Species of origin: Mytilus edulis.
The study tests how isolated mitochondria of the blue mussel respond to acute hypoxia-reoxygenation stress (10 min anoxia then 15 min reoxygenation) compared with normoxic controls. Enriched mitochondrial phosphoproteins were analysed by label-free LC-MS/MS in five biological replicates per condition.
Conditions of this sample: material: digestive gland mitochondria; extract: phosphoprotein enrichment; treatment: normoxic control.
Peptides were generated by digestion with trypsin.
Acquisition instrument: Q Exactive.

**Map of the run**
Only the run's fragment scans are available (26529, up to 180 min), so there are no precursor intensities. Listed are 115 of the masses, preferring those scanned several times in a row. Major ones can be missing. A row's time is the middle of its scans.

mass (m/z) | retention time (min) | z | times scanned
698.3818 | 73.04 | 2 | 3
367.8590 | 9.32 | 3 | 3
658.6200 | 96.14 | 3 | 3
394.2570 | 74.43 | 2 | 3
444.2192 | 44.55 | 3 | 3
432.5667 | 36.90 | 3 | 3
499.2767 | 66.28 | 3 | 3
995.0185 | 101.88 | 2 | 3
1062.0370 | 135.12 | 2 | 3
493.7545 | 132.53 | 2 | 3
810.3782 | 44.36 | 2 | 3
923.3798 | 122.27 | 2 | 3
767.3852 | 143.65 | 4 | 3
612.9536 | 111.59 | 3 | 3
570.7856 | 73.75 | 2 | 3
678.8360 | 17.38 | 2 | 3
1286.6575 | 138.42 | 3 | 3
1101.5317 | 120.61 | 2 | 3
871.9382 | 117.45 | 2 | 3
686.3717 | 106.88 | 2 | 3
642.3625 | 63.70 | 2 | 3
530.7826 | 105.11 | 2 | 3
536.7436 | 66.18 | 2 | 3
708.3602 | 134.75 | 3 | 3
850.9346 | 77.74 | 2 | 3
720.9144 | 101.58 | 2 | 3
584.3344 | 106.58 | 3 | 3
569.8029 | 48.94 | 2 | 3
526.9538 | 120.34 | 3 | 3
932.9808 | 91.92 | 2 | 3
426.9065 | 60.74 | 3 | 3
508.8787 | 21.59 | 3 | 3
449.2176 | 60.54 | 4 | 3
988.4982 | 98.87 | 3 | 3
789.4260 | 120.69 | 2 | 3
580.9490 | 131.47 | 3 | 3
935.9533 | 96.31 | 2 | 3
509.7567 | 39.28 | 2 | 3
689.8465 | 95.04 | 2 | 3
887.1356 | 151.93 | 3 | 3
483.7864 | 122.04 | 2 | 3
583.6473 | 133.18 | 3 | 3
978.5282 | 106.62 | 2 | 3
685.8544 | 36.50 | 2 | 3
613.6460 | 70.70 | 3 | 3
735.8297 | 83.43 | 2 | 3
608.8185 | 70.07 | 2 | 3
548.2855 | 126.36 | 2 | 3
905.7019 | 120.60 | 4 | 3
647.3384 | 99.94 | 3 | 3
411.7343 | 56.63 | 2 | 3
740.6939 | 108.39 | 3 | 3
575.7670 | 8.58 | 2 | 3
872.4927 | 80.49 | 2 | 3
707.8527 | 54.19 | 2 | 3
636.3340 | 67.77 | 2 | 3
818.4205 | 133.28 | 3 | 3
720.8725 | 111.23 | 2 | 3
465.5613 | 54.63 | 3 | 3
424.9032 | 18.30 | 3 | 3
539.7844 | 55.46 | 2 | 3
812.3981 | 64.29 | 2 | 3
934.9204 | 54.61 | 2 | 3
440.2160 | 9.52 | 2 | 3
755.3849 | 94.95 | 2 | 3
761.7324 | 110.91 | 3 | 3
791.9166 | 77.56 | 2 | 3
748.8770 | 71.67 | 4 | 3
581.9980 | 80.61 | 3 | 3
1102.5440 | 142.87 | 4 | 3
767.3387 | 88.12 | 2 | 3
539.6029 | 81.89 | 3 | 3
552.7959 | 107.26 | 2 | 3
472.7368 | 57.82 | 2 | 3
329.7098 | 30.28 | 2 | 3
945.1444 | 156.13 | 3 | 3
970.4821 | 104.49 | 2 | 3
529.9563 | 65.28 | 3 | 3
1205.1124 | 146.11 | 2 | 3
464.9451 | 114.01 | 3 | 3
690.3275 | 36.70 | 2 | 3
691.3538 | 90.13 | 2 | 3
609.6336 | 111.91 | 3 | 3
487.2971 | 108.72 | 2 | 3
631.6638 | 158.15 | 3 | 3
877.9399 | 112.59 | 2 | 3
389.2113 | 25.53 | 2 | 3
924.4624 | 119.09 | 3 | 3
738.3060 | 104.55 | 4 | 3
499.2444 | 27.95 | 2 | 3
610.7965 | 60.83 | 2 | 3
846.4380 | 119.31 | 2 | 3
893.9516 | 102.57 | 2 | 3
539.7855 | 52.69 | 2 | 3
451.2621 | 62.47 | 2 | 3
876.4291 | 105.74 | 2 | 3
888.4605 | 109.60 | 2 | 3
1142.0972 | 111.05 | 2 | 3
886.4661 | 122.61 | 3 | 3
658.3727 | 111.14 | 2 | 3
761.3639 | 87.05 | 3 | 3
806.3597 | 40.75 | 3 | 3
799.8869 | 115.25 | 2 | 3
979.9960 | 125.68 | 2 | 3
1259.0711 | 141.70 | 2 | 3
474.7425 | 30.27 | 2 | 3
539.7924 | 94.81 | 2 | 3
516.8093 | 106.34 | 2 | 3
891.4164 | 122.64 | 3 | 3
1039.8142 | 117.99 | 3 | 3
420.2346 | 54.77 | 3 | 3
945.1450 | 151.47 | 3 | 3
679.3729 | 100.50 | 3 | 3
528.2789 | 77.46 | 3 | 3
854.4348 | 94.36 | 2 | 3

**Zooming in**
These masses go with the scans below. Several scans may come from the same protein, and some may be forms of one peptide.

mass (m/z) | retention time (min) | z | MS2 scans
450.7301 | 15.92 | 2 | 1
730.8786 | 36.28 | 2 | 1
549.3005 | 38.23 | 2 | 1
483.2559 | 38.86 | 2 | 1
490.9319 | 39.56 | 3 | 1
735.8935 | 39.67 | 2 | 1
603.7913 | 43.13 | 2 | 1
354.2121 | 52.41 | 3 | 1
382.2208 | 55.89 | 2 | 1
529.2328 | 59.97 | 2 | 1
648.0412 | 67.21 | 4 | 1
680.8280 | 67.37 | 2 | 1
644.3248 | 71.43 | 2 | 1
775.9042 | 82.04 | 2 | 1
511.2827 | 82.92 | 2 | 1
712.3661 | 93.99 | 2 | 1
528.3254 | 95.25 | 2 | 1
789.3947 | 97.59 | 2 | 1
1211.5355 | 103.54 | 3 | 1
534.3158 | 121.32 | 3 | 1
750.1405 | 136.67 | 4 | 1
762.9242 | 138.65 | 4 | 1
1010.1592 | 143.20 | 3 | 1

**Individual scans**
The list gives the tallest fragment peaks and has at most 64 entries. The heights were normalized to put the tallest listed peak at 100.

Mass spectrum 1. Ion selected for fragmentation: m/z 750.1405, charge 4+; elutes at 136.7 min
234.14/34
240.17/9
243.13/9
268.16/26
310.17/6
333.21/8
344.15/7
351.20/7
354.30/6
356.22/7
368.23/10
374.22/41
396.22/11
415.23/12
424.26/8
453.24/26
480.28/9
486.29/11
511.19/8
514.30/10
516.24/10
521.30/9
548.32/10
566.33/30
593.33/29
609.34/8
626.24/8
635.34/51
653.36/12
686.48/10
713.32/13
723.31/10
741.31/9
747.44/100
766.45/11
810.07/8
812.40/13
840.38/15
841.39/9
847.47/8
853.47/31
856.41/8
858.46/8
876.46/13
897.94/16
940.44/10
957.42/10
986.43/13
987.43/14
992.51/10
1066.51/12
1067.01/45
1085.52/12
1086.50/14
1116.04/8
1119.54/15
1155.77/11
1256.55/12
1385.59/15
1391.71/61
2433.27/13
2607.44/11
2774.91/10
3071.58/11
Possible identities:
1. AGGPLGLSIVGGSDLSSHPFGVDEPGIFVSK at M+1	90%
Fragment matches:
234.14/34 = y2
240.17/9 = ?
243.13/9 = ?
268.16/26 = int. GPL
310.17/6 = ?
333.21/8 = y3
344.15/7 = ?
351.20/7 = ?
354.30/6 = ?
356.22/7 = ?
368.23/10 = a5
374.22/41 = y7²⁺
396.22/11 = b5
415.23/12 = int. PGIF
424.26/8 = ?
453.24/26 = b6
480.28/9 = y4
486.29/11 = ?
511.19/8 = ?
514.30/10 = int. PGIFV
516.24/10 = int. PFGVD
521.30/9 = ?
548.32/10 = b7-H2O
566.33/30 = b7
593.33/29 = ?
609.34/8 = ?
626.24/8 = ?
635.34/51 = b8-H2O
653.36/12 = b8
686.48/10 = ?
713.32/13 = ?
723.31/10 = ?
741.31/9 = ?
747.44/100 = y7
766.45/11 = b9
810.07/8 = ?
812.40/13 = ?
840.38/15 = ?
841.39/9 = ?
847.47/8 = ?
853.47/31 = ?
856.41/8 = ?
858.46/8 = y8-H2O
876.46/13 = ?
897.94/16 = ?
940.44/10 = ?
957.42/10 = ?
986.43/13 = ?
987.43/14 = ?
992.51/10 = ?
1066.51/12 = y21²⁺
1067.01/45 = y21²⁺+i
1085.52/12 = ?
1086.50/14 = ?
1116.04/8 = y22²⁺
1119.54/15 = ?
1155.77/11 = ?
1256.55/12 = ?
1385.59/15 = ?
1391.71/61 = y13
2433.27/13 = ?
2607.44/11 = ?
2774.91/10 = ?
3071.58/11 = ?

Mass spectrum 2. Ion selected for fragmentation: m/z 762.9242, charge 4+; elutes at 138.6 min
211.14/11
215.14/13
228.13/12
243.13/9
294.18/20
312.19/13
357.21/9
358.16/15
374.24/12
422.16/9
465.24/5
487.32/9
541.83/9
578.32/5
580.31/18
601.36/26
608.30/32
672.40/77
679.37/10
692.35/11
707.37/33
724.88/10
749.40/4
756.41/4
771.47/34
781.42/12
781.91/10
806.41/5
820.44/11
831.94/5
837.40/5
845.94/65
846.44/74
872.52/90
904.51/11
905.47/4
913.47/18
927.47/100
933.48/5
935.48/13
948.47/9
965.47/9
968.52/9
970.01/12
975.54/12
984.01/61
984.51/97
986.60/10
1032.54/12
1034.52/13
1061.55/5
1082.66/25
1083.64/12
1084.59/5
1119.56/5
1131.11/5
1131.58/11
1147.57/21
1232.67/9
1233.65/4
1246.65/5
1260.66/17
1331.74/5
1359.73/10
Possible identities:
1. LEDLHVLDVSGNRLEYLPITVANLNLK	99%
Fragment matches:
211.14/11 = int. LP
215.14/13 = a2
228.13/12 = int. NL
243.13/9 = b2
294.18/20 = int. PIT-H2O
312.19/13 = int. PIT
357.21/9 = y3-NH3
358.16/15 = b3
374.24/12 = y3
422.16/9 = ?
465.24/5 = int. DLHV
487.32/9 = y4
541.83/9 = y10²⁺
578.32/5 = ?
580.31/18 = a5
601.36/26 = y5
608.30/32 = b5
672.40/77 = y6
679.37/10 = a6
692.35/11 = ?
707.37/33 = b6
724.88/10 = b13²⁺
749.40/4 = ?
756.41/4 = ?
771.47/34 = y7
781.42/12 = b14²⁺
781.91/10 = ?
806.41/5 = ?
820.44/11 = ?
831.94/5 = ?
837.40/5 = ?
845.94/65 = b15²⁺
846.44/74 = b15²⁺+i
872.52/90 = y8
904.51/11 = ?
905.47/4 = ?
913.47/18 = ?
927.47/100 = b16²⁺
933.48/5 = ?
935.48/13 = b8
948.47/9 = ?
965.47/9 = ?
968.52/9 = ?
970.01/12 = ?
975.54/12 = ?
984.01/61 = b17²⁺
984.51/97 = b17²⁺+i
986.60/10 = ?
1032.54/12 = b18²⁺
1034.52/13 = ?
1061.55/5 = ?
1082.66/25 = y10
1083.64/12 = ?
1084.59/5 = ?
1119.56/5 = ?
1131.11/5 = ?
1131.58/11 = ?
1147.57/21 = ?
1232.67/9 = ?
1233.65/4 = ?
1246.65/5 = ?
1260.66/17 = ?
1331.74/5 = ?
1359.73/10 = ?

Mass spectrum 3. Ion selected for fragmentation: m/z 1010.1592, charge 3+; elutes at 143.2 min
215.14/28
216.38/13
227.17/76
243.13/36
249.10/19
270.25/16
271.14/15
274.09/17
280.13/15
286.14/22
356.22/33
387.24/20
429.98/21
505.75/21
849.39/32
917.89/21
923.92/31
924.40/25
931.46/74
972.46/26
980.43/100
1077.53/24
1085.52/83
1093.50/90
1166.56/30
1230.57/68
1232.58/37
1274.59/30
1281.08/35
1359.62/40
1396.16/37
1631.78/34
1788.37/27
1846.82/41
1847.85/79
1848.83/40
Possible identities:
1. ILELDNC(+57.02)PLITDASLEHLMGC(+57.02)QSLER at M+1	85%
Fragment matches:
215.14/28 = int. IT
216.38/13 = ?
227.17/76 = b2
243.13/36 = int. LE
249.10/19 = ?
270.25/16 = ?
271.14/15 = ?
274.09/17 = ?
280.13/15 = ?
286.14/22 = ?
356.22/33 = b3
387.24/20 = ?
429.98/21 = ?
505.75/21 = ?
849.39/32 = y7
917.89/21 = ?
923.92/31 = y16²⁺
924.40/25 = ?
931.46/74 = ?
972.46/26 = ?
980.43/100 = y8
1077.53/24 = ?
1085.52/83 = y19²⁺
1093.50/90 = y9
1166.56/30 = ?
1230.57/68 = y10
1232.58/37 = ?
1274.59/30 = ?
1281.08/35 = ?
1359.62/40 = y11
1396.16/37 = ?
1631.78/34 = ?
1788.37/27 = ?
1846.82/41 = y16
1847.85/79 = ?
1848.83/40 = ?

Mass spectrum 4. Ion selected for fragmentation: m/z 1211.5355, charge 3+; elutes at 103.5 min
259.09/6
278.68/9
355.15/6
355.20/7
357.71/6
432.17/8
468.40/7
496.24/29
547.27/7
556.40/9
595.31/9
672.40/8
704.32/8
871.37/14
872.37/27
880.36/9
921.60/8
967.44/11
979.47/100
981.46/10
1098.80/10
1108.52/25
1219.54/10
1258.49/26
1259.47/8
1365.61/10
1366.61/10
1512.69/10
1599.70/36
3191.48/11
Possible identities:
1. EEEPKEEEEEPTTGFATVSFEQEPGTEVYGEK at M+1	90%
Fragment matches:
259.09/6 = b2
278.68/9 = ?
355.15/6 = ?
355.20/7 = int. EPK
357.71/6 = ?
432.17/8 = ?
468.40/7 = ?
496.24/29 = y4
547.27/7 = ?
556.40/9 = ?
595.31/9 = y5
672.40/8 = ?
704.32/8 = ?
871.37/14 = b7
872.37/27 = b15-H2O²⁺
880.36/9 = ?
921.60/8 = ?
967.44/11 = ?
979.47/100 = y9
981.46/10 = ?
1098.80/10 = ?
1108.52/25 = y10
1219.54/10 = y11-NH3
1258.49/26 = b10
1259.47/8 = ?
1365.61/10 = y12
1366.61/10 = b24-H2O²⁺
1512.69/10 = y13
1599.70/36 = y14
3191.48/11 = ?

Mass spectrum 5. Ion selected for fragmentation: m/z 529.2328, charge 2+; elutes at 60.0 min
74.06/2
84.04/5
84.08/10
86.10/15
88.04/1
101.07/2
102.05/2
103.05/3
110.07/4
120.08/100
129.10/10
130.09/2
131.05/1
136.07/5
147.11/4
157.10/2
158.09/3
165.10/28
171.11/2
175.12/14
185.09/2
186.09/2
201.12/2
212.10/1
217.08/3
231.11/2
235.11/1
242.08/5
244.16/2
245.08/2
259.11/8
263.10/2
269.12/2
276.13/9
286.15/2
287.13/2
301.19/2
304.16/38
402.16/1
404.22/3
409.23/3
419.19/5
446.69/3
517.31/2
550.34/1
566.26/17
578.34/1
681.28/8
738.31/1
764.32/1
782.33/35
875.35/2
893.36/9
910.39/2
Possible identities:
1. FQTDFDER	99%
Fragment matches:
74.06/2 = imm T
84.04/5 = imm E-H2O
84.08/10 = ?
86.10/15 = ?
88.04/1 = imm D
101.07/2 = imm Q
102.05/2 = imm E
103.05/3 = ?
110.07/4 = ?
120.08/100 = imm F
129.10/10 = ?
130.09/2 = ?
131.05/1 = ?
136.07/5 = ?
147.11/4 = ?
157.10/2 = ?
158.09/3 = y1-NH3
165.10/28 = ?
171.11/2 = ?
175.12/14 = y1
185.09/2 = ?
186.09/2 = ?
201.12/2 = ?
212.10/1 = ?
217.08/3 = int. TD
231.11/2 = ?
235.11/1 = int. DF-CO
242.08/5 = ?
244.16/2 = ?
245.08/2 = int. DE
259.11/8 = b2-NH3
263.10/2 = int. DF
269.12/2 = ?
276.13/9 = b2
286.15/2 = y2-H2O
287.13/2 = y2-NH3
301.19/2 = ?
304.16/38 = y2
402.16/1 = y3-NH3
404.22/3 = ?
409.23/3 = ?
419.19/5 = y3
446.69/3 = y7-H2O²⁺
517.31/2 = ?
550.34/1 = ?
566.26/17 = y4
578.34/1 = ?
681.28/8 = y5
738.31/1 = ?
764.32/1 = y6-H2O
782.33/35 = y6
875.35/2 = ?
893.36/9 = y7-NH3
910.39/2 = y7

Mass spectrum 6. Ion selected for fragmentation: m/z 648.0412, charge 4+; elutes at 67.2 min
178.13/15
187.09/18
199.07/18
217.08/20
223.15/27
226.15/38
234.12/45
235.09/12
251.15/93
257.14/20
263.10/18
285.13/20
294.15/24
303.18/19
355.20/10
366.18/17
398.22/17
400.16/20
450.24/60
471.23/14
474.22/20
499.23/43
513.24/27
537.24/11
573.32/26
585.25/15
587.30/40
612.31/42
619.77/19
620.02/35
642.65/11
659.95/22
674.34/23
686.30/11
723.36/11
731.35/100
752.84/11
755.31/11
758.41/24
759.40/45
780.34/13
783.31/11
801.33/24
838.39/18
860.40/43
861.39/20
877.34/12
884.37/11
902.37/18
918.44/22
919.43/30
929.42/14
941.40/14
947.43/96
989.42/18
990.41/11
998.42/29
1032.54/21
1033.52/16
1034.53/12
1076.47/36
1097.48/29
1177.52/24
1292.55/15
Possible identities:
1. IHFDVPKEDDTDTESEGSHFQR	99%
Fragment matches:
178.13/15 = ?
187.09/18 = ?
199.07/18 = int. DT-H2O
217.08/20 = int. DT
223.15/27 = a2
226.15/38 = int. PK
234.12/45 = ?
235.09/12 = ?
251.15/93 = b2
257.14/20 = int. HF-CO
263.10/18 = int. FD
285.13/20 = int. HF
294.15/24 = y4²⁺
303.18/19 = y2
355.20/10 = int. PKE
366.18/17 = y6²⁺
398.22/17 = b3
400.16/20 = int. HFD
450.24/60 = y3
471.23/14 = ?
474.22/20 = y8²⁺
499.23/43 = int. HFDV
513.24/27 = b4
537.24/11 = ?
573.32/26 = ?
585.25/15 = int. PKEDD
587.30/40 = y4
612.31/42 = b5
619.77/19 = y21⁴⁺
620.02/35 = y21⁴⁺+i
642.65/11 = ?
659.95/22 = y17³⁺
674.34/23 = y5
686.30/11 = int. PKEDDT
723.36/11 = ?
731.35/100 = y6
752.84/11 = ?
755.31/11 = ?
758.41/24 = ?
759.40/45 = ?
780.34/13 = y20³⁺
783.31/11 = ?
801.33/24 = ?
838.39/18 = ?
860.40/43 = y7
861.39/20 = ?
877.34/12 = ?
884.37/11 = ?
902.37/18 = ?
918.44/22 = ?
919.43/30 = ?
929.42/14 = y8-H2O
941.40/14 = ?
947.43/96 = y8
989.42/18 = y17²⁺
990.41/11 = ?
998.42/29 = ?
1032.54/21 = ?
1033.52/16 = ?
1034.53/12 = ?
1076.47/36 = y9
1097.48/29 = ?
1177.52/24 = y10
1292.55/15 = y11

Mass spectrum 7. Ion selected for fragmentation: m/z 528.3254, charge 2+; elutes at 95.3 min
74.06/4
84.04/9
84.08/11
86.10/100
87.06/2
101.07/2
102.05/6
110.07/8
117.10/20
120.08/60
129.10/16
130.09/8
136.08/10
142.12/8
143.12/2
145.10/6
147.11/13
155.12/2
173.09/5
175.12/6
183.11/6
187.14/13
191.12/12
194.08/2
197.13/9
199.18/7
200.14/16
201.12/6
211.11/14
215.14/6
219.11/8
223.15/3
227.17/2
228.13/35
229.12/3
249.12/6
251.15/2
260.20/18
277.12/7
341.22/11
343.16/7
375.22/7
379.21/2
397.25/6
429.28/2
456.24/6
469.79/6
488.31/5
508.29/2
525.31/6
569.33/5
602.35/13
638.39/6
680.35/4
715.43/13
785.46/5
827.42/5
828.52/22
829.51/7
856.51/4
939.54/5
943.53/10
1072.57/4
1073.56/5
Possible identities:
1. VQLINLDLK	99%
Fragment matches:
74.06/4 = ?
84.04/9 = imm Q-NH3
84.08/11 = imm K-NH3
86.10/100 = imm L/I
87.06/2 = imm N
101.07/2 = imm Q
102.05/6 = ?
110.07/8 = ?
117.10/20 = ?
120.08/60 = ?
129.10/16 = y1-H2O
130.09/8 = y1-NH3
136.08/10 = ?
142.12/8 = ?
143.12/2 = ?
145.10/6 = ?
147.11/13 = y1
155.12/2 = ?
173.09/5 = ?
175.12/6 = ?
183.11/6 = ?
187.14/13 = ?
191.12/12 = ?
194.08/2 = ?
197.13/9 = ?
199.18/7 = int. LI-CO
200.14/16 = a2
201.12/6 = int. LD-CO
211.11/14 = b2-NH3
215.14/6 = ?
219.11/8 = ?
223.15/3 = ?
227.17/2 = int. LI
228.13/35 = b2
229.12/3 = int. LD
249.12/6 = ?
251.15/2 = ?
260.20/18 = y2
277.12/7 = ?
341.22/11 = b3
343.16/7 = int. NLD
375.22/7 = y3
379.21/2 = ?
397.25/6 = ?
429.28/2 = ?
456.24/6 = int. INLD
469.79/6 = y8-H2O²⁺
488.31/5 = y4
508.29/2 = ?
525.31/6 = ?
569.33/5 = ?
602.35/13 = y5
638.39/6 = ?
680.35/4 = ?
715.43/13 = y6
785.46/5 = ?
827.42/5 = ?
828.52/22 = y7
829.51/7 = ?
856.51/4 = ?
939.54/5 = y8-NH3
943.53/10 = ?
1072.57/4 = ?
1073.56/5 = ?

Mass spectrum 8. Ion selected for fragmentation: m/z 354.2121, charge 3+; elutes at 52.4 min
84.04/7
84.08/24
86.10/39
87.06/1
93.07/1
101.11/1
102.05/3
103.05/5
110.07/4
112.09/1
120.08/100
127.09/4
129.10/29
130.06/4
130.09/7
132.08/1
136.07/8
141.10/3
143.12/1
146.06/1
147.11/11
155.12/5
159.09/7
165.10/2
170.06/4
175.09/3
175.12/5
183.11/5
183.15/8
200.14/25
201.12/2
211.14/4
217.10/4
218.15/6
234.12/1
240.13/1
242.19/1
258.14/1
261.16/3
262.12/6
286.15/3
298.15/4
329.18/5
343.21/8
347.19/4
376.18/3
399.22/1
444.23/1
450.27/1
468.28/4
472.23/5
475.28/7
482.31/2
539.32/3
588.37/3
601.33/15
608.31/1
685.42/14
Possible identities:
1. FNIPIKEAK at M+1	99%
Fragment matches:
84.04/7 = imm E-H2O
84.08/24 = imm K-NH3
86.10/39 = imm L/I
87.06/1 = imm N
93.07/1 = ?
101.11/1 = imm K
102.05/3 = imm E
103.05/5 = ?
110.07/4 = ?
112.09/1 = ?
120.08/100 = imm F
127.09/4 = ?
129.10/29 = y1-H2O
130.06/4 = ?
130.09/7 = y1-NH3
132.08/1 = ?
136.07/8 = ?
141.10/3 = ?
143.12/1 = ?
146.06/1 = ?
147.11/11 = y1
155.12/5 = ?
159.09/7 = ?
165.10/2 = ?
170.06/4 = ?
175.09/3 = ?
175.12/5 = ?
183.11/5 = ?
183.15/8 = int. IP-CO
200.14/25 = y2-H2O
201.12/2 = y2-NH3
211.14/4 = int. IP
217.10/4 = ?
218.15/6 = y2
234.12/1 = a2
240.13/1 = int. KE-H2O
242.19/1 = int. IK
258.14/1 = int. KE
261.16/3 = ?
262.12/6 = b2
286.15/3 = ?
298.15/4 = ?
329.18/5 = y3-H2O
343.21/8 = y6²⁺
347.19/4 = y3
376.18/3 = ?
399.22/1 = ?
444.23/1 = ?
450.27/1 = ?
468.28/4 = int. PIKE
472.23/5 = ?
475.28/7 = y4
482.31/2 = ?
539.32/3 = int. PIKEA
588.37/3 = y5
601.33/15 = ?
608.31/1 = ?
685.42/14 = y6

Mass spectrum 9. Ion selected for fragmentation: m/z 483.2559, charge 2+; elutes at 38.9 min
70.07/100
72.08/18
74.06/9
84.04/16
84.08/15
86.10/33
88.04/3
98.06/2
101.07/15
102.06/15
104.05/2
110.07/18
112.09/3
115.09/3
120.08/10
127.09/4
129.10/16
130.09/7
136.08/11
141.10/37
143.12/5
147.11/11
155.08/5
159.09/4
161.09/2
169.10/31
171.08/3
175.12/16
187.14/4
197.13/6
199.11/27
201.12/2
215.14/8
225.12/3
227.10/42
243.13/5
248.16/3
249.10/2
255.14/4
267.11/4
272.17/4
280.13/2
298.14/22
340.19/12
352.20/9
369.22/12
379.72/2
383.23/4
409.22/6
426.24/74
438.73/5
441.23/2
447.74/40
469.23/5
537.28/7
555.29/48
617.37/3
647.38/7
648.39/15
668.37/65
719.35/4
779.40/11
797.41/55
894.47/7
Possible identities:
1. APELEGPPR	99%
Fragment matches:
70.07/100 = imm P
72.08/18 = ?
74.06/9 = ?
84.04/16 = imm E-H2O
84.08/15 = ?
86.10/33 = imm L/I
88.04/3 = ?
98.06/2 = ?
101.07/15 = ?
102.06/15 = imm E
104.05/2 = ?
110.07/18 = ?
112.09/3 = imm R-NH3
115.09/3 = ?
120.08/10 = ?
127.09/4 = int. GP-CO
129.10/16 = ?
130.09/7 = ?
136.08/11 = ?
141.10/37 = a2
143.12/5 = ?
147.11/11 = ?
155.08/5 = int. GP
159.09/4 = ?
161.09/2 = ?
169.10/31 = b2
171.08/3 = ?
175.12/16 = y1
187.14/4 = ?
197.13/6 = ?
199.11/27 = int. PE-CO
201.12/2 = ?
215.14/8 = int. EL-CO
225.12/3 = int. EL-H2O
227.10/42 = int. PE
243.13/5 = int. EL
248.16/3 = ?
249.10/2 = ?
255.14/4 = y2-NH3
267.11/4 = ?
272.17/4 = y2
280.13/2 = b3-H2O
298.14/22 = b3
340.19/12 = int. PEL
352.20/9 = y3-NH3
369.22/12 = y3
379.72/2 = ?
383.23/4 = ?
409.22/6 = y4-NH3
426.24/74 = y4
438.73/5 = y8-H2O²⁺
441.23/2 = ?
447.74/40 = y8²⁺
469.23/5 = int. PELE
537.28/7 = y5-H2O
555.29/48 = y5
617.37/3 = ?
647.38/7 = ?
648.39/15 = ?
668.37/65 = y6
719.35/4 = ?
779.40/11 = y7-H2O
797.41/55 = y7
894.47/7 = y8

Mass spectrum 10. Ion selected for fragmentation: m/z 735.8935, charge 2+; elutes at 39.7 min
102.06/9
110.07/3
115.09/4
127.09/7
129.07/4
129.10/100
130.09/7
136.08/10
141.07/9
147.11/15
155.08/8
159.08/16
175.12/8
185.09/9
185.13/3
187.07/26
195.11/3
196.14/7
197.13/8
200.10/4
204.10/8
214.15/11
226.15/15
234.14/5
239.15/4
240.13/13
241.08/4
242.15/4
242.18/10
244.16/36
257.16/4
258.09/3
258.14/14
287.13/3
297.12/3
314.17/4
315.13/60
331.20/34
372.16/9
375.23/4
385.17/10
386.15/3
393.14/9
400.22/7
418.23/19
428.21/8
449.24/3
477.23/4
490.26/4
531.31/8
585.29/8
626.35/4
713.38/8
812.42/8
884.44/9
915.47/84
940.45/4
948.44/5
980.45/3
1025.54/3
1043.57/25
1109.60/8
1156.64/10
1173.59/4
Possible identities:
1. DAQIKPGTEISPSK	99%
Fragment matches:
102.06/9 = imm E
110.07/3 = ?
115.09/4 = ?
127.09/7 = int. PG-CO
129.07/4 = ?
129.10/100 = y1-H2O
130.09/7 = y1-NH3
136.08/10 = ?
141.07/9 = ?
147.11/15 = y1
155.08/8 = int. PG
159.08/16 = a2
175.12/8 = ?
185.09/9 = int. SP
185.13/3 = ?
187.07/26 = b2
195.11/3 = ?
196.14/7 = ?
197.13/8 = ?
200.10/4 = int. AQ
204.10/8 = ?
214.15/11 = int. QI-CO
226.15/15 = int. KP
234.14/5 = y2
239.15/4 = ?
240.13/13 = ?
241.08/4 = ?
242.15/4 = int. QI
242.18/10 = int. IK
244.16/36 = ?
257.16/4 = ?
258.09/3 = ?
258.14/14 = ?
287.13/3 = a3
297.12/3 = b3-H2O
314.17/4 = y3-NH3
315.13/60 = b3
331.20/34 = y3
372.16/9 = ?
375.23/4 = ?
385.17/10 = int. PGTE
386.15/3 = ?
393.14/9 = ?
400.22/7 = y4-H2O
418.23/19 = y4
428.21/8 = b4
449.24/3 = y9-H2O²⁺
477.23/4 = ?
490.26/4 = ?
531.31/8 = y5
585.29/8 = int. PGTEIS
626.35/4 = ?
713.38/8 = ?
812.42/8 = ?
884.44/9 = ?
915.47/84 = y9
940.45/4 = ?
948.44/5 = ?
980.45/3 = ?
1025.54/3 = ?
1043.57/25 = y10
1109.60/8 = ?
1156.64/10 = y11
1173.59/4 = ?

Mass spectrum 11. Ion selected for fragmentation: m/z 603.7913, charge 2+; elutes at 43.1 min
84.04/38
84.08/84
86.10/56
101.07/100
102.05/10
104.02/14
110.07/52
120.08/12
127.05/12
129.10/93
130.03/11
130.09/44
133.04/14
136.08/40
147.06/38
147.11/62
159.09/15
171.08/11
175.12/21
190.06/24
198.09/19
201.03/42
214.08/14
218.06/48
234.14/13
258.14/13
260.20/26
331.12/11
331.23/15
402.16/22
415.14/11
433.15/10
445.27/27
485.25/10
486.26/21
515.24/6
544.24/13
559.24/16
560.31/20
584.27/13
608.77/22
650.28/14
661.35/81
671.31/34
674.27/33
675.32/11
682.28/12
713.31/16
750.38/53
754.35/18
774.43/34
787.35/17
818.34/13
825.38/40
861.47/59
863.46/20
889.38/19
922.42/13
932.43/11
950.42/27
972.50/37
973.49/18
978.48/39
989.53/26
Possible identities:
1. GC(+57.02)QSITDNALK	99%
Fragment matches:
84.04/38 = imm Q-NH3
84.08/84 = imm K-NH3
86.10/56 = imm L/I
101.07/100 = imm Q
102.05/10 = ?
104.02/14 = ?
110.07/52 = ?
120.08/12 = ?
127.05/12 = ?
129.10/93 = y1-H2O
130.03/11 = ?
130.09/44 = y1-NH3
133.04/14 = imm C(cam)
136.08/40 = ?
147.06/38 = ?
147.11/62 = y1
159.09/15 = ?
171.08/11 = ?
175.12/21 = ?
190.06/24 = a2
198.09/19 = ?
201.03/42 = ?
214.08/14 = ?
218.06/48 = b2
234.14/13 = ?
258.14/13 = ?
260.20/26 = y2
331.12/11 = int. TDN
331.23/15 = y3
402.16/22 = int. TDNA
415.14/11 = b4-H2O
433.15/10 = b4
445.27/27 = y4
485.25/10 = ?
486.26/21 = y9-H2O²⁺
515.24/6 = ?
544.24/13 = ?
559.24/16 = ?
560.31/20 = y5
584.27/13 = ?
608.77/22 = ?
650.28/14 = ?
661.35/81 = y6
671.31/34 = ?
674.27/33 = ?
675.32/11 = ?
682.28/12 = ?
713.31/16 = ?
750.38/53 = ?
754.35/18 = ?
774.43/34 = y7
787.35/17 = ?
818.34/13 = ?
825.38/40 = ?
861.47/59 = y8
863.46/20 = ?
889.38/19 = ?
922.42/13 = ?
932.43/11 = ?
950.42/27 = ?
972.50/37 = y9-NH3
973.49/18 = ?
978.48/39 = ?
989.53/26 = y9

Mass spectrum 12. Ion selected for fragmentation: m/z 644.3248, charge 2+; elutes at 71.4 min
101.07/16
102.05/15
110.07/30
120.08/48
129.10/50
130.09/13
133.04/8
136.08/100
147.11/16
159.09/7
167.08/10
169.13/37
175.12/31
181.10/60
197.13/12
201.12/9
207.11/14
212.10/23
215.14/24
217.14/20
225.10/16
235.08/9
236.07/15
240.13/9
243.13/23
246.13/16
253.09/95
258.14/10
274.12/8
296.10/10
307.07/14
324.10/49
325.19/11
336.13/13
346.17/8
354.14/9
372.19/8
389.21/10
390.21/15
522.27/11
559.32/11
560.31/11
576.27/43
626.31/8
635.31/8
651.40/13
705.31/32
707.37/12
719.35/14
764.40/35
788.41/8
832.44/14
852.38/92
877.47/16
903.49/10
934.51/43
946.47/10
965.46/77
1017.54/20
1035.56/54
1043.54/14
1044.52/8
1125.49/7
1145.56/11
Possible identities:
1. DHTGLGFSIAGGR	99%
Fragment matches:
101.07/16 = ?
102.05/15 = ?
110.07/30 = imm H
120.08/48 = imm F
129.10/50 = ?
130.09/13 = ?
133.04/8 = ?
136.08/100 = ?
147.11/16 = ?
159.09/7 = ?
167.08/10 = ?
169.13/37 = ?
175.12/31 = y1
181.10/60 = ?
197.13/12 = ?
201.12/9 = ?
207.11/14 = ?
212.10/23 = ?
215.14/24 = ?
217.14/20 = ?
225.10/16 = a2
235.08/9 = b2-H2O
236.07/15 = ?
240.13/9 = ?
243.13/23 = ?
246.13/16 = ?
253.09/95 = b2
258.14/10 = ?
274.12/8 = ?
296.10/10 = ?
307.07/14 = ?
324.10/49 = ?
325.19/11 = ?
336.13/13 = b3-H2O
346.17/8 = ?
354.14/9 = b3
372.19/8 = ?
389.21/10 = ?
390.21/15 = ?
522.27/11 = ?
559.32/11 = ?
560.31/11 = y6
576.27/43 = ?
626.31/8 = ?
635.31/8 = parent-H2O²⁺
651.40/13 = ?
705.31/32 = ?
707.37/12 = ?
719.35/14 = ?
764.40/35 = y8
788.41/8 = ?
832.44/14 = ?
852.38/92 = ?
877.47/16 = ?
903.49/10 = ?
934.51/43 = y10
946.47/10 = ?
965.46/77 = ?
1017.54/20 = y11-H2O
1035.56/54 = y11
1043.54/14 = ?
1044.52/8 = ?
1125.49/7 = ?
1145.56/11 = ?

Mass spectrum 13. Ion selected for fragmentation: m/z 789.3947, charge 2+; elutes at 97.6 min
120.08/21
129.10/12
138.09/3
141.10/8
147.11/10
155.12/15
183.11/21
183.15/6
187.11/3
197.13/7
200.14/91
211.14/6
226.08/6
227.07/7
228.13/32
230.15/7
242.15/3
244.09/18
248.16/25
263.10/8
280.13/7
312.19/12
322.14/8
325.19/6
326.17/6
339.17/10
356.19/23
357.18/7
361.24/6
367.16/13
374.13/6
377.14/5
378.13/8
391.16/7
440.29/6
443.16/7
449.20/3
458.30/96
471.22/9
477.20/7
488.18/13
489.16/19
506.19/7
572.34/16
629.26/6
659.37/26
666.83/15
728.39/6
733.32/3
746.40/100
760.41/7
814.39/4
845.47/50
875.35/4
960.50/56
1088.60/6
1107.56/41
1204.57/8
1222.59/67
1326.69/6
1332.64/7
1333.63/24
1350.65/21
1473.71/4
Possible identities:
1. NLQDFDVSSNPLTK	99%
Fragment matches:
120.08/21 = imm F
129.10/12 = y1-H2O
138.09/3 = ?
141.10/8 = ?
147.11/10 = y1
155.12/15 = ?
183.11/21 = ?
183.15/6 = int. PL-CO
187.11/3 = int. VS
197.13/7 = ?
200.14/91 = a2
211.14/6 = int. PL
226.08/6 = ?
227.07/7 = ?
228.13/32 = b2
230.15/7 = y2-H2O
242.15/3 = int. LQ
244.09/18 = int. QD
248.16/25 = y2
263.10/8 = int. DF
280.13/7 = ?
312.19/12 = int. PLT
322.14/8 = ?
325.19/6 = int. NPL
326.17/6 = ?
339.17/10 = b3-NH3
356.19/23 = b3
357.18/7 = int. LQD
361.24/6 = y3
367.16/13 = ?
374.13/6 = ?
377.14/5 = ?
378.13/8 = int. DFD
391.16/7 = int. QDF
440.29/6 = y4-H2O
443.16/7 = ?
449.20/3 = int. FDVS
458.30/96 = y4
471.22/9 = b4
477.20/7 = int. DFDV
488.18/13 = ?
489.16/19 = ?
506.19/7 = int. QDFD
572.34/16 = y5
629.26/6 = ?
659.37/26 = y6
666.83/15 = y12-H2O²⁺
728.39/6 = y7-H2O
733.32/3 = b6
746.40/100 = y7
760.41/7 = ?
814.39/4 = ?
845.47/50 = y8
875.35/4 = ?
960.50/56 = y9
1088.60/6 = ?
1107.56/41 = y10
1204.57/8 = y11-H2O
1222.59/67 = y11
1326.69/6 = ?
1332.64/7 = y12-H2O
1333.63/24 = y12-NH3
1350.65/21 = y12
1473.71/4 = ?

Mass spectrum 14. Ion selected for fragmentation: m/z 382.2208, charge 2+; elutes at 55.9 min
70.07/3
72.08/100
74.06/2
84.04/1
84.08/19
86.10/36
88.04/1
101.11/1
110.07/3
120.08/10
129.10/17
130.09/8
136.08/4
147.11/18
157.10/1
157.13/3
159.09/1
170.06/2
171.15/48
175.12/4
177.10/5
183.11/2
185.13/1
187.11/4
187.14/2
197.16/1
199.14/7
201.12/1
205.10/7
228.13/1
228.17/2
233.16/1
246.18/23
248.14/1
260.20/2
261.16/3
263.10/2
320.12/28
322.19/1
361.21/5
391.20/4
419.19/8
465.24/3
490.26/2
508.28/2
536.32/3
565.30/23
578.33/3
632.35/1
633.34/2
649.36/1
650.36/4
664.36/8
Possible identities:
1. VVGFDVK	99%
Fragment matches:
70.07/3 = ?
72.08/100 = imm V
74.06/2 = ?
84.04/1 = ?
84.08/19 = imm K-NH3
86.10/36 = ?
88.04/1 = imm D
101.11/1 = imm K
110.07/3 = ?
120.08/10 = imm F
129.10/17 = y1-H2O
130.09/8 = y1-NH3
136.08/4 = ?
147.11/18 = y1
157.10/1 = int. VG
157.13/3 = ?
159.09/1 = ?
170.06/2 = ?
171.15/48 = a2
175.12/4 = ?
177.10/5 = int. GF-CO
183.11/2 = ?
185.13/1 = ?
187.11/4 = ?
187.14/2 = ?
197.16/1 = ?
199.14/7 = b2
201.12/1 = ?
205.10/7 = int. GF
228.13/1 = ?
228.17/2 = a3
233.16/1 = ?
246.18/23 = y2
248.14/1 = ?
260.20/2 = ?
261.16/3 = ?
263.10/2 = int. FD
320.12/28 = int. GFD
322.19/1 = ?
361.21/5 = y3
391.20/4 = ?
419.19/8 = int. VGFD
465.24/3 = ?
490.26/2 = y4-H2O
508.28/2 = y4
536.32/3 = ?
565.30/23 = y5
578.33/3 = ?
632.35/1 = ?
633.34/2 = ?
649.36/1 = ?
650.36/4 = ?
664.36/8 = y6

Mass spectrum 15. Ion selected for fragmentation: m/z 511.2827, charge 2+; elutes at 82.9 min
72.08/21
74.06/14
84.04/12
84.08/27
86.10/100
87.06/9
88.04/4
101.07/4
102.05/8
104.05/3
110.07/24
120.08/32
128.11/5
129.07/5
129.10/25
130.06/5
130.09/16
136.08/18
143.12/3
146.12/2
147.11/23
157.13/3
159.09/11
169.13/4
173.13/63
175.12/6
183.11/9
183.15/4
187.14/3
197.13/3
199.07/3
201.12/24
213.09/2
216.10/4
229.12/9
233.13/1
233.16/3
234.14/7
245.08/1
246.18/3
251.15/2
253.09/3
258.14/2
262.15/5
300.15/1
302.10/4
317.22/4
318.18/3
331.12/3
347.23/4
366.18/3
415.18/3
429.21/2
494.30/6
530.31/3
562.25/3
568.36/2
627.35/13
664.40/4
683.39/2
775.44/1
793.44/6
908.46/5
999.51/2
Possible identities:
1. LDEGIFISK	99%
Fragment matches:
72.08/21 = ?
74.06/14 = ?
84.04/12 = imm E-H2O
84.08/27 = imm K-NH3
86.10/100 = imm L/I
87.06/9 = ?
88.04/4 = imm D
101.07/4 = ?
102.05/8 = imm E
104.05/3 = ?
110.07/24 = ?
120.08/32 = imm F
128.11/5 = ?
129.07/5 = ?
129.10/25 = y1-H2O
130.06/5 = ?
130.09/16 = y1-NH3
136.08/18 = ?
143.12/3 = ?
146.12/2 = ?
147.11/23 = y1
157.13/3 = ?
159.09/11 = ?
169.13/4 = ?
173.13/63 = ?
175.12/6 = ?
183.11/9 = ?
183.15/4 = ?
187.14/3 = ?
197.13/3 = ?
199.07/3 = ?
201.12/24 = a2
213.09/2 = ?
216.10/4 = ?
229.12/9 = b2
233.13/1 = ?
233.16/3 = ?
234.14/7 = y2
245.08/1 = ?
246.18/3 = ?
251.15/2 = ?
253.09/3 = ?
258.14/2 = ?
262.15/5 = ?
300.15/1 = int. EGI
302.10/4 = int. DEG
317.22/4 = ?
318.18/3 = int. GIF
331.12/3 = ?
347.23/4 = y3
366.18/3 = ?
415.18/3 = b4
429.21/2 = ?
494.30/6 = y4
530.31/3 = ?
562.25/3 = ?
568.36/2 = ?
627.35/13 = ?
664.40/4 = y6
683.39/2 = ?
775.44/1 = y7-H2O
793.44/6 = y7
908.46/5 = y8
999.51/2 = ?

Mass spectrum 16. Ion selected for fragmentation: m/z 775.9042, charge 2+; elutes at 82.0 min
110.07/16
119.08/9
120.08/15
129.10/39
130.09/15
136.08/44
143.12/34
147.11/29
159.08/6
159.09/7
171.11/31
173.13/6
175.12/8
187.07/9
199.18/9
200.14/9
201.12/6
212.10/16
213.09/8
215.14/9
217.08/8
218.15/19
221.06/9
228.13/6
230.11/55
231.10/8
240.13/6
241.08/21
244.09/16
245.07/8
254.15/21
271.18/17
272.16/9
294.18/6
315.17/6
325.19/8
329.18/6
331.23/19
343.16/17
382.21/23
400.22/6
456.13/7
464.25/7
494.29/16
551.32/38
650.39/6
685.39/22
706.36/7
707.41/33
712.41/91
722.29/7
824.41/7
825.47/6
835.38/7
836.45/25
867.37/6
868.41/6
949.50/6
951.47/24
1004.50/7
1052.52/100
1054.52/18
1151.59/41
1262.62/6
Possible identities:
1. GLTQVTDEGVGYIAK	99%
Fragment matches:
110.07/16 = ?
119.08/9 = ?
120.08/15 = ?
129.10/39 = y1-H2O
130.09/15 = y1-NH3
136.08/44 = imm Y
143.12/34 = a2
147.11/29 = y1
159.08/6 = int. EG-CO
159.09/7 = ?
171.11/31 = b2
173.13/6 = ?
175.12/8 = ?
187.07/9 = int. EG
199.18/9 = ?
200.14/9 = y2-H2O
201.12/6 = y2-NH3
212.10/16 = int. TQ-H2O
213.09/8 = ?
215.14/9 = int. LT
217.08/8 = int. TD
218.15/19 = y2
221.06/9 = ?
228.13/6 = int. QV
230.11/55 = int. TQ
231.10/8 = ?
240.13/6 = ?
241.08/21 = ?
244.09/16 = ?
245.07/8 = int. DE
254.15/21 = b3-H2O
271.18/17 = ?
272.16/9 = b3
294.18/6 = ?
315.17/6 = ?
325.19/8 = ?
329.18/6 = int. TQV
331.23/19 = y3
343.16/17 = int. EGVG
382.21/23 = b4-H2O
400.22/6 = b4
456.13/7 = ?
464.25/7 = ?
494.29/16 = y4
551.32/38 = y5
650.39/6 = y6
685.39/22 = ?
706.36/7 = ?
707.41/33 = y7
712.41/91 = ?
722.29/7 = ?
824.41/7 = ?
825.47/6 = ?
835.38/7 = ?
836.45/25 = y8
867.37/6 = ?
868.41/6 = ?
949.50/6 = ?
951.47/24 = y9
1004.50/7 = ?
1052.52/100 = y10
1054.52/18 = ?
1151.59/41 = y11
1262.62/6 = y12-NH3

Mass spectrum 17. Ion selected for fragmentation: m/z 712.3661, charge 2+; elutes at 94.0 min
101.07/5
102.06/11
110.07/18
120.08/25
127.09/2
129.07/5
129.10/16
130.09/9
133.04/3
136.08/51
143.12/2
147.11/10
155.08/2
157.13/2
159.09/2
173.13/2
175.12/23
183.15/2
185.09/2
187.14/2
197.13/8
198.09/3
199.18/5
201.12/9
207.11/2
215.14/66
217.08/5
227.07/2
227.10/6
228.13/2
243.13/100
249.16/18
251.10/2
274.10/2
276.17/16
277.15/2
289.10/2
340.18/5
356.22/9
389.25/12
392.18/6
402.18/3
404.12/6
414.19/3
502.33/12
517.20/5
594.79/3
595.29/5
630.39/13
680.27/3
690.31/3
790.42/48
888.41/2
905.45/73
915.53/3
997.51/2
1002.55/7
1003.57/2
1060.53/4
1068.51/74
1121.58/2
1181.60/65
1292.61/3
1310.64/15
Possible identities:
1. IELYDC(+57.02)QLITR	99%
Fragment matches:
101.07/5 = imm Q
102.06/11 = imm E
110.07/18 = ?
120.08/25 = ?
127.09/2 = ?
129.07/5 = ?
129.10/16 = ?
130.09/9 = ?
133.04/3 = imm C(cam)
136.08/51 = imm Y
143.12/2 = ?
147.11/10 = ?
155.08/2 = ?
157.13/2 = ?
159.09/2 = ?
173.13/2 = ?
175.12/23 = y1
183.15/2 = ?
185.09/2 = ?
187.14/2 = ?
197.13/8 = ?
198.09/3 = ?
199.18/5 = ?
201.12/9 = ?
207.11/2 = ?
215.14/66 = a2
217.08/5 = ?
227.07/2 = ?
227.10/6 = ?
228.13/2 = ?
243.13/100 = b2
249.16/18 = ?
251.10/2 = ?
274.10/2 = ?
276.17/16 = y2
277.15/2 = ?
289.10/2 = int. C(+57.02)Q
340.18/5 = ?
356.22/9 = b3
389.25/12 = y3
392.18/6 = int. LYD
402.18/3 = int. C(+57.02)QL
404.12/6 = int. DC(+57.02)Q
414.19/3 = ?
502.33/12 = y4
517.20/5 = int. DC(+57.02)QL
594.79/3 = ?
595.29/5 = ?
630.39/13 = y5
680.27/3 = ?
690.31/3 = ?
790.42/48 = y6
888.41/2 = ?
905.45/73 = y7
915.53/3 = ?
997.51/2 = ?
1002.55/7 = ?
1003.57/2 = ?
1060.53/4 = ?
1068.51/74 = y8
1121.58/2 = ?
1181.60/65 = y9
1292.61/3 = ?
1310.64/15 = y10

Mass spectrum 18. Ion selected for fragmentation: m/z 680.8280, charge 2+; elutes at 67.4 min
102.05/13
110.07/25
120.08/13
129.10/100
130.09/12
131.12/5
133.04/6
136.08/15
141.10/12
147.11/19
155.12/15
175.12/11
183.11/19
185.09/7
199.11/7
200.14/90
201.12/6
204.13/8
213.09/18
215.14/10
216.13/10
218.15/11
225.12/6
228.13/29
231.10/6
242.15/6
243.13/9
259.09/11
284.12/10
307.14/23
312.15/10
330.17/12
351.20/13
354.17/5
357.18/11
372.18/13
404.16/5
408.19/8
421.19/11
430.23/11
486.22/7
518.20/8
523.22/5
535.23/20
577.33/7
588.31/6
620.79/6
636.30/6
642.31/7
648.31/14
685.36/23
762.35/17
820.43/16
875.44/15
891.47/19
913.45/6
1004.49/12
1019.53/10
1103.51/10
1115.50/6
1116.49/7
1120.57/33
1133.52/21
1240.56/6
Possible identities:
1. NIEELNLNNC(+57.02)K	99%
Fragment matches:
102.05/13 = imm E
110.07/25 = ?
120.08/13 = ?
129.10/100 = y1-H2O
130.09/12 = y1-NH3
131.12/5 = ?
133.04/6 = imm C(cam)
136.08/15 = ?
141.10/12 = ?
147.11/19 = y1
155.12/15 = ?
175.12/11 = ?
183.11/19 = ?
185.09/7 = ?
199.11/7 = ?
200.14/90 = a2
201.12/6 = ?
204.13/8 = ?
213.09/18 = ?
215.14/10 = ?
216.13/10 = ?
218.15/11 = ?
225.12/6 = ?
228.13/29 = b2
231.10/6 = ?
242.15/6 = ?
243.13/9 = ?
259.09/11 = ?
284.12/10 = ?
307.14/23 = y2
312.15/10 = ?
330.17/12 = ?
351.20/13 = ?
354.17/5 = int. IEE-H2O
357.18/11 = b3
372.18/13 = int. IEE
404.16/5 = y3-NH3
408.19/8 = ?
421.19/11 = y3
430.23/11 = ?
486.22/7 = b4
518.20/8 = y4-NH3
523.22/5 = ?
535.23/20 = y4
577.33/7 = ?
588.31/6 = ?
620.79/6 = ?
636.30/6 = ?
642.31/7 = ?
648.31/14 = y5
685.36/23 = ?
762.35/17 = y6
820.43/16 = ?
875.44/15 = y7
891.47/19 = ?
913.45/6 = ?
1004.49/12 = y8
1019.53/10 = ?
1103.51/10 = ?
1115.50/6 = y9-H2O
1116.49/7 = y9-NH3
1120.57/33 = ?
1133.52/21 = y9
1240.56/6 = ?

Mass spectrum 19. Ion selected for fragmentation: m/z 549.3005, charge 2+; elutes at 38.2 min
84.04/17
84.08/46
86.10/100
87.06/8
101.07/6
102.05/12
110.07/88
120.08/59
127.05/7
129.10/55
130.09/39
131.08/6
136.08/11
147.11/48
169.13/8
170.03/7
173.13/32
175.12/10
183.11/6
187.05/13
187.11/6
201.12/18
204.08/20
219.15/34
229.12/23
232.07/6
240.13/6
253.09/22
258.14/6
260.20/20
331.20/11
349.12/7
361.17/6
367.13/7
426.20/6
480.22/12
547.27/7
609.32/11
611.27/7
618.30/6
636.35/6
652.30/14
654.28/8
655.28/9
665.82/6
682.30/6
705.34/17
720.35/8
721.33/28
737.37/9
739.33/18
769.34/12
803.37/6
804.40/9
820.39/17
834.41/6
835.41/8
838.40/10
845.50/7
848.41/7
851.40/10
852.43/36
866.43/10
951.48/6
Possible identities:
1. HDNLTASVIK	99%
Fragment matches:
84.04/17 = ?
84.08/46 = imm K-NH3
86.10/100 = imm L/I
87.06/8 = imm N
101.07/6 = ?
102.05/12 = ?
110.07/88 = imm H
120.08/59 = ?
127.05/7 = ?
129.10/55 = y1-H2O
130.09/39 = y1-NH3
131.08/6 = ?
136.08/11 = ?
147.11/48 = y1
169.13/8 = ?
170.03/7 = ?
173.13/32 = ?
175.12/10 = ?
183.11/6 = ?
187.05/13 = ?
187.11/6 = int. SV
201.12/18 = ?
204.08/20 = ?
219.15/34 = ?
229.12/23 = ?
232.07/6 = ?
240.13/6 = int. ASV-H2O
253.09/22 = b2
258.14/6 = int. ASV
260.20/20 = y2
331.20/11 = ?
349.12/7 = b3-H2O
361.17/6 = b7-H2O²⁺
367.13/7 = b3
426.20/6 = ?
480.22/12 = b4
547.27/7 = ?
609.32/11 = ?
611.27/7 = ?
618.30/6 = ?
636.35/6 = ?
652.30/14 = b6
654.28/8 = ?
655.28/9 = ?
665.82/6 = ?
682.30/6 = ?
705.34/17 = ?
720.35/8 = ?
721.33/28 = b7-H2O
737.37/9 = ?
739.33/18 = b7
769.34/12 = ?
803.37/6 = ?
804.40/9 = ?
820.39/17 = b8-H2O
834.41/6 = ?
835.41/8 = ?
838.40/10 = b8
845.50/7 = y8
848.41/7 = ?
851.40/10 = ?
852.43/36 = ?
866.43/10 = ?
951.48/6 = b9

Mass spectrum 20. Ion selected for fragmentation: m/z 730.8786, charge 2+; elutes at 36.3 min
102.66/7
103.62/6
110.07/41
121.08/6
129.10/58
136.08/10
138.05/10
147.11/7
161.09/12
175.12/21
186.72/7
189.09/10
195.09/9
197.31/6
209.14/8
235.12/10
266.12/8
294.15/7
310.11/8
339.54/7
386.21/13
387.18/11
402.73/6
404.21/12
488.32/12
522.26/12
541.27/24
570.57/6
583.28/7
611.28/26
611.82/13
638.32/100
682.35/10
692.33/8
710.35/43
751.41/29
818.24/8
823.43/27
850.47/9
Possible identities:
1. TSIDGHVIPHQEK	99%
Fragment matches:
102.66/7 = ?
103.62/6 = ?
110.07/41 = imm H
121.08/6 = ?
129.10/58 = y1-H2O
136.08/10 = ?
138.05/10 = ?
147.11/7 = y1
161.09/12 = a2
175.12/21 = ?
186.72/7 = ?
189.09/10 = b2
195.09/9 = int. GH
197.31/6 = ?
209.14/8 = ?
235.12/10 = int. PH
266.12/8 = int. HQ
294.15/7 = int. GHV
310.11/8 = int. DGH
339.54/7 = ?
386.21/13 = y3-H2O
387.18/11 = y3-NH3
402.73/6 = ?
404.21/12 = y3
488.32/12 = ?
522.26/12 = ?
541.27/24 = y4
570.57/6 = ?
583.28/7 = a6
611.28/26 = b6
611.82/13 = ?
638.32/100 = y5
682.35/10 = a7
692.33/8 = b7-H2O
710.35/43 = b7
751.41/29 = y6
818.24/8 = ?
823.43/27 = b8
850.47/9 = y7

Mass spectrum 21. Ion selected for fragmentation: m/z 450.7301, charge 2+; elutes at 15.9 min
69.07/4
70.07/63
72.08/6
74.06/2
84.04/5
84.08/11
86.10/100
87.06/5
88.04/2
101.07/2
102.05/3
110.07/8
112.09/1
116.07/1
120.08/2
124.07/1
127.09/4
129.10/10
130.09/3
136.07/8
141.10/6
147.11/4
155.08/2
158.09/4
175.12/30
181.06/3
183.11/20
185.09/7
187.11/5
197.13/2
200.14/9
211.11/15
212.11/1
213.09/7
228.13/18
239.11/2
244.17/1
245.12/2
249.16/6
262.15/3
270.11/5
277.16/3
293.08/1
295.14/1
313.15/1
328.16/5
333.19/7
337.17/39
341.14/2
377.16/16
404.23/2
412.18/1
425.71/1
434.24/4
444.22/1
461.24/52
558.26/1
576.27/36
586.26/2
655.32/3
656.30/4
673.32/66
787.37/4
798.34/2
Possible identities:
1. INPDGAASR	99%
Fragment matches:
69.07/4 = ?
70.07/63 = imm P
72.08/6 = ?
74.06/2 = ?
84.04/5 = ?
84.08/11 = ?
86.10/100 = imm L/I
87.06/5 = imm N
88.04/2 = imm D
101.07/2 = ?
102.05/3 = ?
110.07/8 = ?
112.09/1 = imm R-NH3
116.07/1 = ?
120.08/2 = ?
124.07/1 = ?
127.09/4 = ?
129.10/10 = ?
130.09/3 = ?
136.07/8 = ?
141.10/6 = ?
147.11/4 = ?
155.08/2 = ?
158.09/4 = y1-NH3
175.12/30 = y1
181.06/3 = ?
183.11/20 = ?
185.09/7 = int. PD-CO
187.11/5 = ?
197.13/2 = ?
200.14/9 = a2
211.11/15 = b2-NH3
212.11/1 = ?
213.09/7 = int. PD
228.13/18 = b2
239.11/2 = ?
244.17/1 = ?
245.12/2 = y2-NH3
249.16/6 = ?
262.15/3 = y2
270.11/5 = int. PDG
277.16/3 = ?
293.08/1 = ?
295.14/1 = ?
313.15/1 = ?
328.16/5 = y7-H2O²⁺
333.19/7 = y3
337.17/39 = y7²⁺
341.14/2 = int. PDGA
377.16/16 = ?
404.23/2 = y4
412.18/1 = int. PDGAA
425.71/1 = ?
434.24/4 = ?
444.22/1 = y5-NH3
461.24/52 = y5
558.26/1 = y6-H2O
576.27/36 = y6
586.26/2 = ?
655.32/3 = ?
656.30/4 = y7-NH3
673.32/66 = y7
787.37/4 = y8
798.34/2 = ?

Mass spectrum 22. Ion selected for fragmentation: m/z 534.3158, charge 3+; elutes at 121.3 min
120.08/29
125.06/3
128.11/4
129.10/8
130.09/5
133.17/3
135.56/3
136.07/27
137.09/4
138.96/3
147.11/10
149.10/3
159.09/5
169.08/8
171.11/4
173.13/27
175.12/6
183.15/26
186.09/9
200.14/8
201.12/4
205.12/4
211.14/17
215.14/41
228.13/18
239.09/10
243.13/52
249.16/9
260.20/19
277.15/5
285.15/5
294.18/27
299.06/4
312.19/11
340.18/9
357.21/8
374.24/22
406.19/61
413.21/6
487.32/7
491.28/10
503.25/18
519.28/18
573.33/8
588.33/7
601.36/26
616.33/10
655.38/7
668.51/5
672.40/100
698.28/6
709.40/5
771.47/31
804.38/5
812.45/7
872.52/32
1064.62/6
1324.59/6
Relative to scan 2, this peptide measures about 1447.74 Da lighter. Shared peaks include scan 2's b2, y3, y4, y5, y6, y7 and y8.
Possible identities:
1. LEYLPITVANLNLK	99%
Fragment matches:
120.08/29 = ?
125.06/3 = ?
128.11/4 = ?
129.10/8 = y1-H2O
130.09/5 = y1-NH3
133.17/3 = ?
135.56/3 = ?
136.07/27 = imm Y
137.09/4 = ?
138.96/3 = ?
147.11/10 = y1
149.10/3 = ?
159.09/5 = ?
169.08/8 = ?
171.11/4 = int. VA
173.13/27 = int. TV-CO
175.12/6 = ?
183.15/26 = int. LP-CO
186.09/9 = int. AN
200.14/8 = int. NL-CO
201.12/4 = int. TV
205.12/4 = ?
211.14/17 = int. LP
215.14/41 = a2
228.13/18 = int. NL
239.09/10 = ?
243.13/52 = b2
249.16/9 = int. YL-CO
260.20/19 = y2
277.15/5 = int. YL
285.15/5 = int. VAN
294.18/27 = int. PIT-H2O
299.06/4 = ?
312.19/11 = int. PIT
340.18/9 = ?
357.21/8 = y3-NH3
374.24/22 = y3
406.19/61 = b3
413.21/6 = int. ANLN
487.32/7 = y4
491.28/10 = a4
503.25/18 = int. EYLP
519.28/18 = b4
573.33/8 = ?
588.33/7 = a5
601.36/26 = y5
616.33/10 = b5
655.38/7 = y6-NH3
668.51/5 = ?
672.40/100 = y6
698.28/6 = ?
709.40/5 = ?
771.47/31 = y7
804.38/5 = ?
812.45/7 = b7-H2O
872.52/32 = y8
1064.62/6 = ?
1324.59/6 = ?

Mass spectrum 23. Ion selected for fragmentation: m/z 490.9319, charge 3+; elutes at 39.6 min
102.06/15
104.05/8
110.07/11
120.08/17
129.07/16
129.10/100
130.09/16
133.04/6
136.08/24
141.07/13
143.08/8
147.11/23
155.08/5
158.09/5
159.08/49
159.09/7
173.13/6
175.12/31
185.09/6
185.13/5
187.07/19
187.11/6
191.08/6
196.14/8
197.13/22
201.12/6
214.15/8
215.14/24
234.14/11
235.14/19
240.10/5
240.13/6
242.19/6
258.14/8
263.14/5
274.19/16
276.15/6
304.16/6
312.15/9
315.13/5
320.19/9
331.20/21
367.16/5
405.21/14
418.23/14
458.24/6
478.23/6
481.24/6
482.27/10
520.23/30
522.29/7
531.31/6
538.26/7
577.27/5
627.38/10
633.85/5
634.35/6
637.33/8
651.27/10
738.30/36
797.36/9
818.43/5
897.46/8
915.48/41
The same neutral mass as scan 10, at another charge and at about the same time. The peaks in common include scan 10's b2, b3, y1, y2, y3, y4, y5 and y9.
Possible identities:
1. DAQIKPGTEISPSK	99%
Fragment matches:
102.06/15 = imm E
104.05/8 = ?
110.07/11 = ?
120.08/17 = ?
129.07/16 = ?
129.10/100 = y1-H2O
130.09/16 = y1-NH3
133.04/6 = ?
136.08/24 = ?
141.07/13 = ?
143.08/8 = ?
147.11/23 = y1
155.08/5 = ?
158.09/5 = ?
159.08/49 = a2
159.09/7 = ?
173.13/6 = ?
175.12/31 = ?
185.09/6 = ?
185.13/5 = ?
187.07/19 = b2
187.11/6 = ?
191.08/6 = ?
196.14/8 = ?
197.13/22 = ?
201.12/6 = ?
214.15/8 = ?
215.14/24 = ?
234.14/11 = y2
235.14/19 = ?
240.10/5 = ?
240.13/6 = ?
242.19/6 = ?
258.14/8 = ?
263.14/5 = ?
274.19/16 = ?
276.15/6 = ?
304.16/6 = ?
312.15/9 = ?
315.13/5 = b3
320.19/9 = ?
331.20/21 = y3
367.16/5 = ?
405.21/14 = ?
418.23/14 = y4
458.24/6 = y9²⁺
478.23/6 = ?
481.24/6 = ?
482.27/10 = ?
520.23/30 = ?
522.29/7 = y10²⁺
531.31/6 = y5
538.26/7 = ?
577.27/5 = ?
627.38/10 = ?
633.85/5 = y12-H2O²⁺
634.35/6 = y12-NH3²⁺
637.33/8 = ?
651.27/10 = ?
738.30/36 = ?
797.36/9 = ?
818.43/5 = y8
897.46/8 = y9-H2O
915.48/41 = y9

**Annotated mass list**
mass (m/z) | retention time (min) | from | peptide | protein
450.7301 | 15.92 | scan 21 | INPDGAASR | SCRIB (A0A8S3Q6B9)
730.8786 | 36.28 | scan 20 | TSIDGHVIPHQEK | SCRIB (A0A8S3Q6B9)
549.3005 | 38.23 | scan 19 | HDNLTASVIK | SCRIB (A0A8S3Q6B9)
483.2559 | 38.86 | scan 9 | APELEGPPR | SCRIB (A0A8S3Q6B9)
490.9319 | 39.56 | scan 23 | DAQIKPGTEISPSK | SCRIB (A0A8S3Q6B9)
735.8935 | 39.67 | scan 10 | DAQIKPGTEISPSK | SCRIB (A0A8S3Q6B9)
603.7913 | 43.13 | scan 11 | GC(+57.02)QSITDNALK | FBXL2_20 (A0A8S3R368)
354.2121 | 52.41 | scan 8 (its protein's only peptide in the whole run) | FNIPIKEAK at M+1 | Translocation protein SEC62 (A0A8S3U0C8) (rests on one peptide)
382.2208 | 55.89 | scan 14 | VVGFDVK | SCRIB (A0A8S3Q6B9)
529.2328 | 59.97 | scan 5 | FQTDFDER | SCRIB (A0A8S3Q6B9)
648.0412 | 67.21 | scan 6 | IHFDVPKEDDTDTESEGSHFQR | SCRIB (A0A8S3Q6B9)
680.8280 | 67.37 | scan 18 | NIEELNLNNC(+57.02)K | FBXL2_20 (A0A8S3R368)
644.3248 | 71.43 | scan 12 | DHTGLGFSIAGGR | SCRIB (A0A8S3Q6B9)
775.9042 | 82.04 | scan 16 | GLTQVTDEGVGYIAK | FBXL2_20 (A0A8S3R368)
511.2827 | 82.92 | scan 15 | LDEGIFISK | SCRIB (A0A8S3Q6B9)
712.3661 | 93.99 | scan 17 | IELYDC(+57.02)QLITR | FBXL2_20 (A0A8S3R368)
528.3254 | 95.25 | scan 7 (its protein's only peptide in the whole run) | VQLINLDLK | DPP7 (A0A8S3VBU3) (rests on one peptide)
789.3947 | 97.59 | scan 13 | NLQDFDVSSNPLTK | SCRIB (A0A8S3Q6B9)
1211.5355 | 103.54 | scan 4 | EEEPKEEEEEPTTGFATVSFEQEPGTEVYGEK at M+1 | SCRIB (A0A8S3Q6B9)
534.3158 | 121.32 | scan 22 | LEYLPITVANLNLK | SCRIB (A0A8S3Q6B9)
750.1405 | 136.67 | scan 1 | AGGPLGLSIVGGSDLSSHPFGVDEPGIFVSK at M+1 | SCRIB (A0A8S3Q6B9)
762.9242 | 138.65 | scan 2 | LEDLHVLDVSGNRLEYLPITVANLNLK | SCRIB (A0A8S3Q6B9)
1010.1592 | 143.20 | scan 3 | ILELDNC(+57.02)PLITDASLEHLMGC(+57.02)QSLER at M+1 | FBXL2_20 (A0A8S3R368)

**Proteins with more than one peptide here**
- Scans 1, 2, 4, 5, 6, 9, 10, 12, 13, 14, 15, 19, 20, 21, 22 and 23: 15 peptides of SCRIB (MEDL_5101, A0A8S3Q6B9). These scans cover residues 31-44, 282-308, 323-330, 379-400, 418-430, 474-482, 570-576, 716-747, 755-767, 1030-1069, 1149-1157, 1277-1290 and 1418-1427 of its 1751 residues.
- Scans 3, 11, 16, 17 and 18: 5 peptides of FBXL2_20 (MEDL_15824, A0A8S3R368). These scans cover residues 105-115, 123-133, 186-200 and 341-377 of its 419 residues.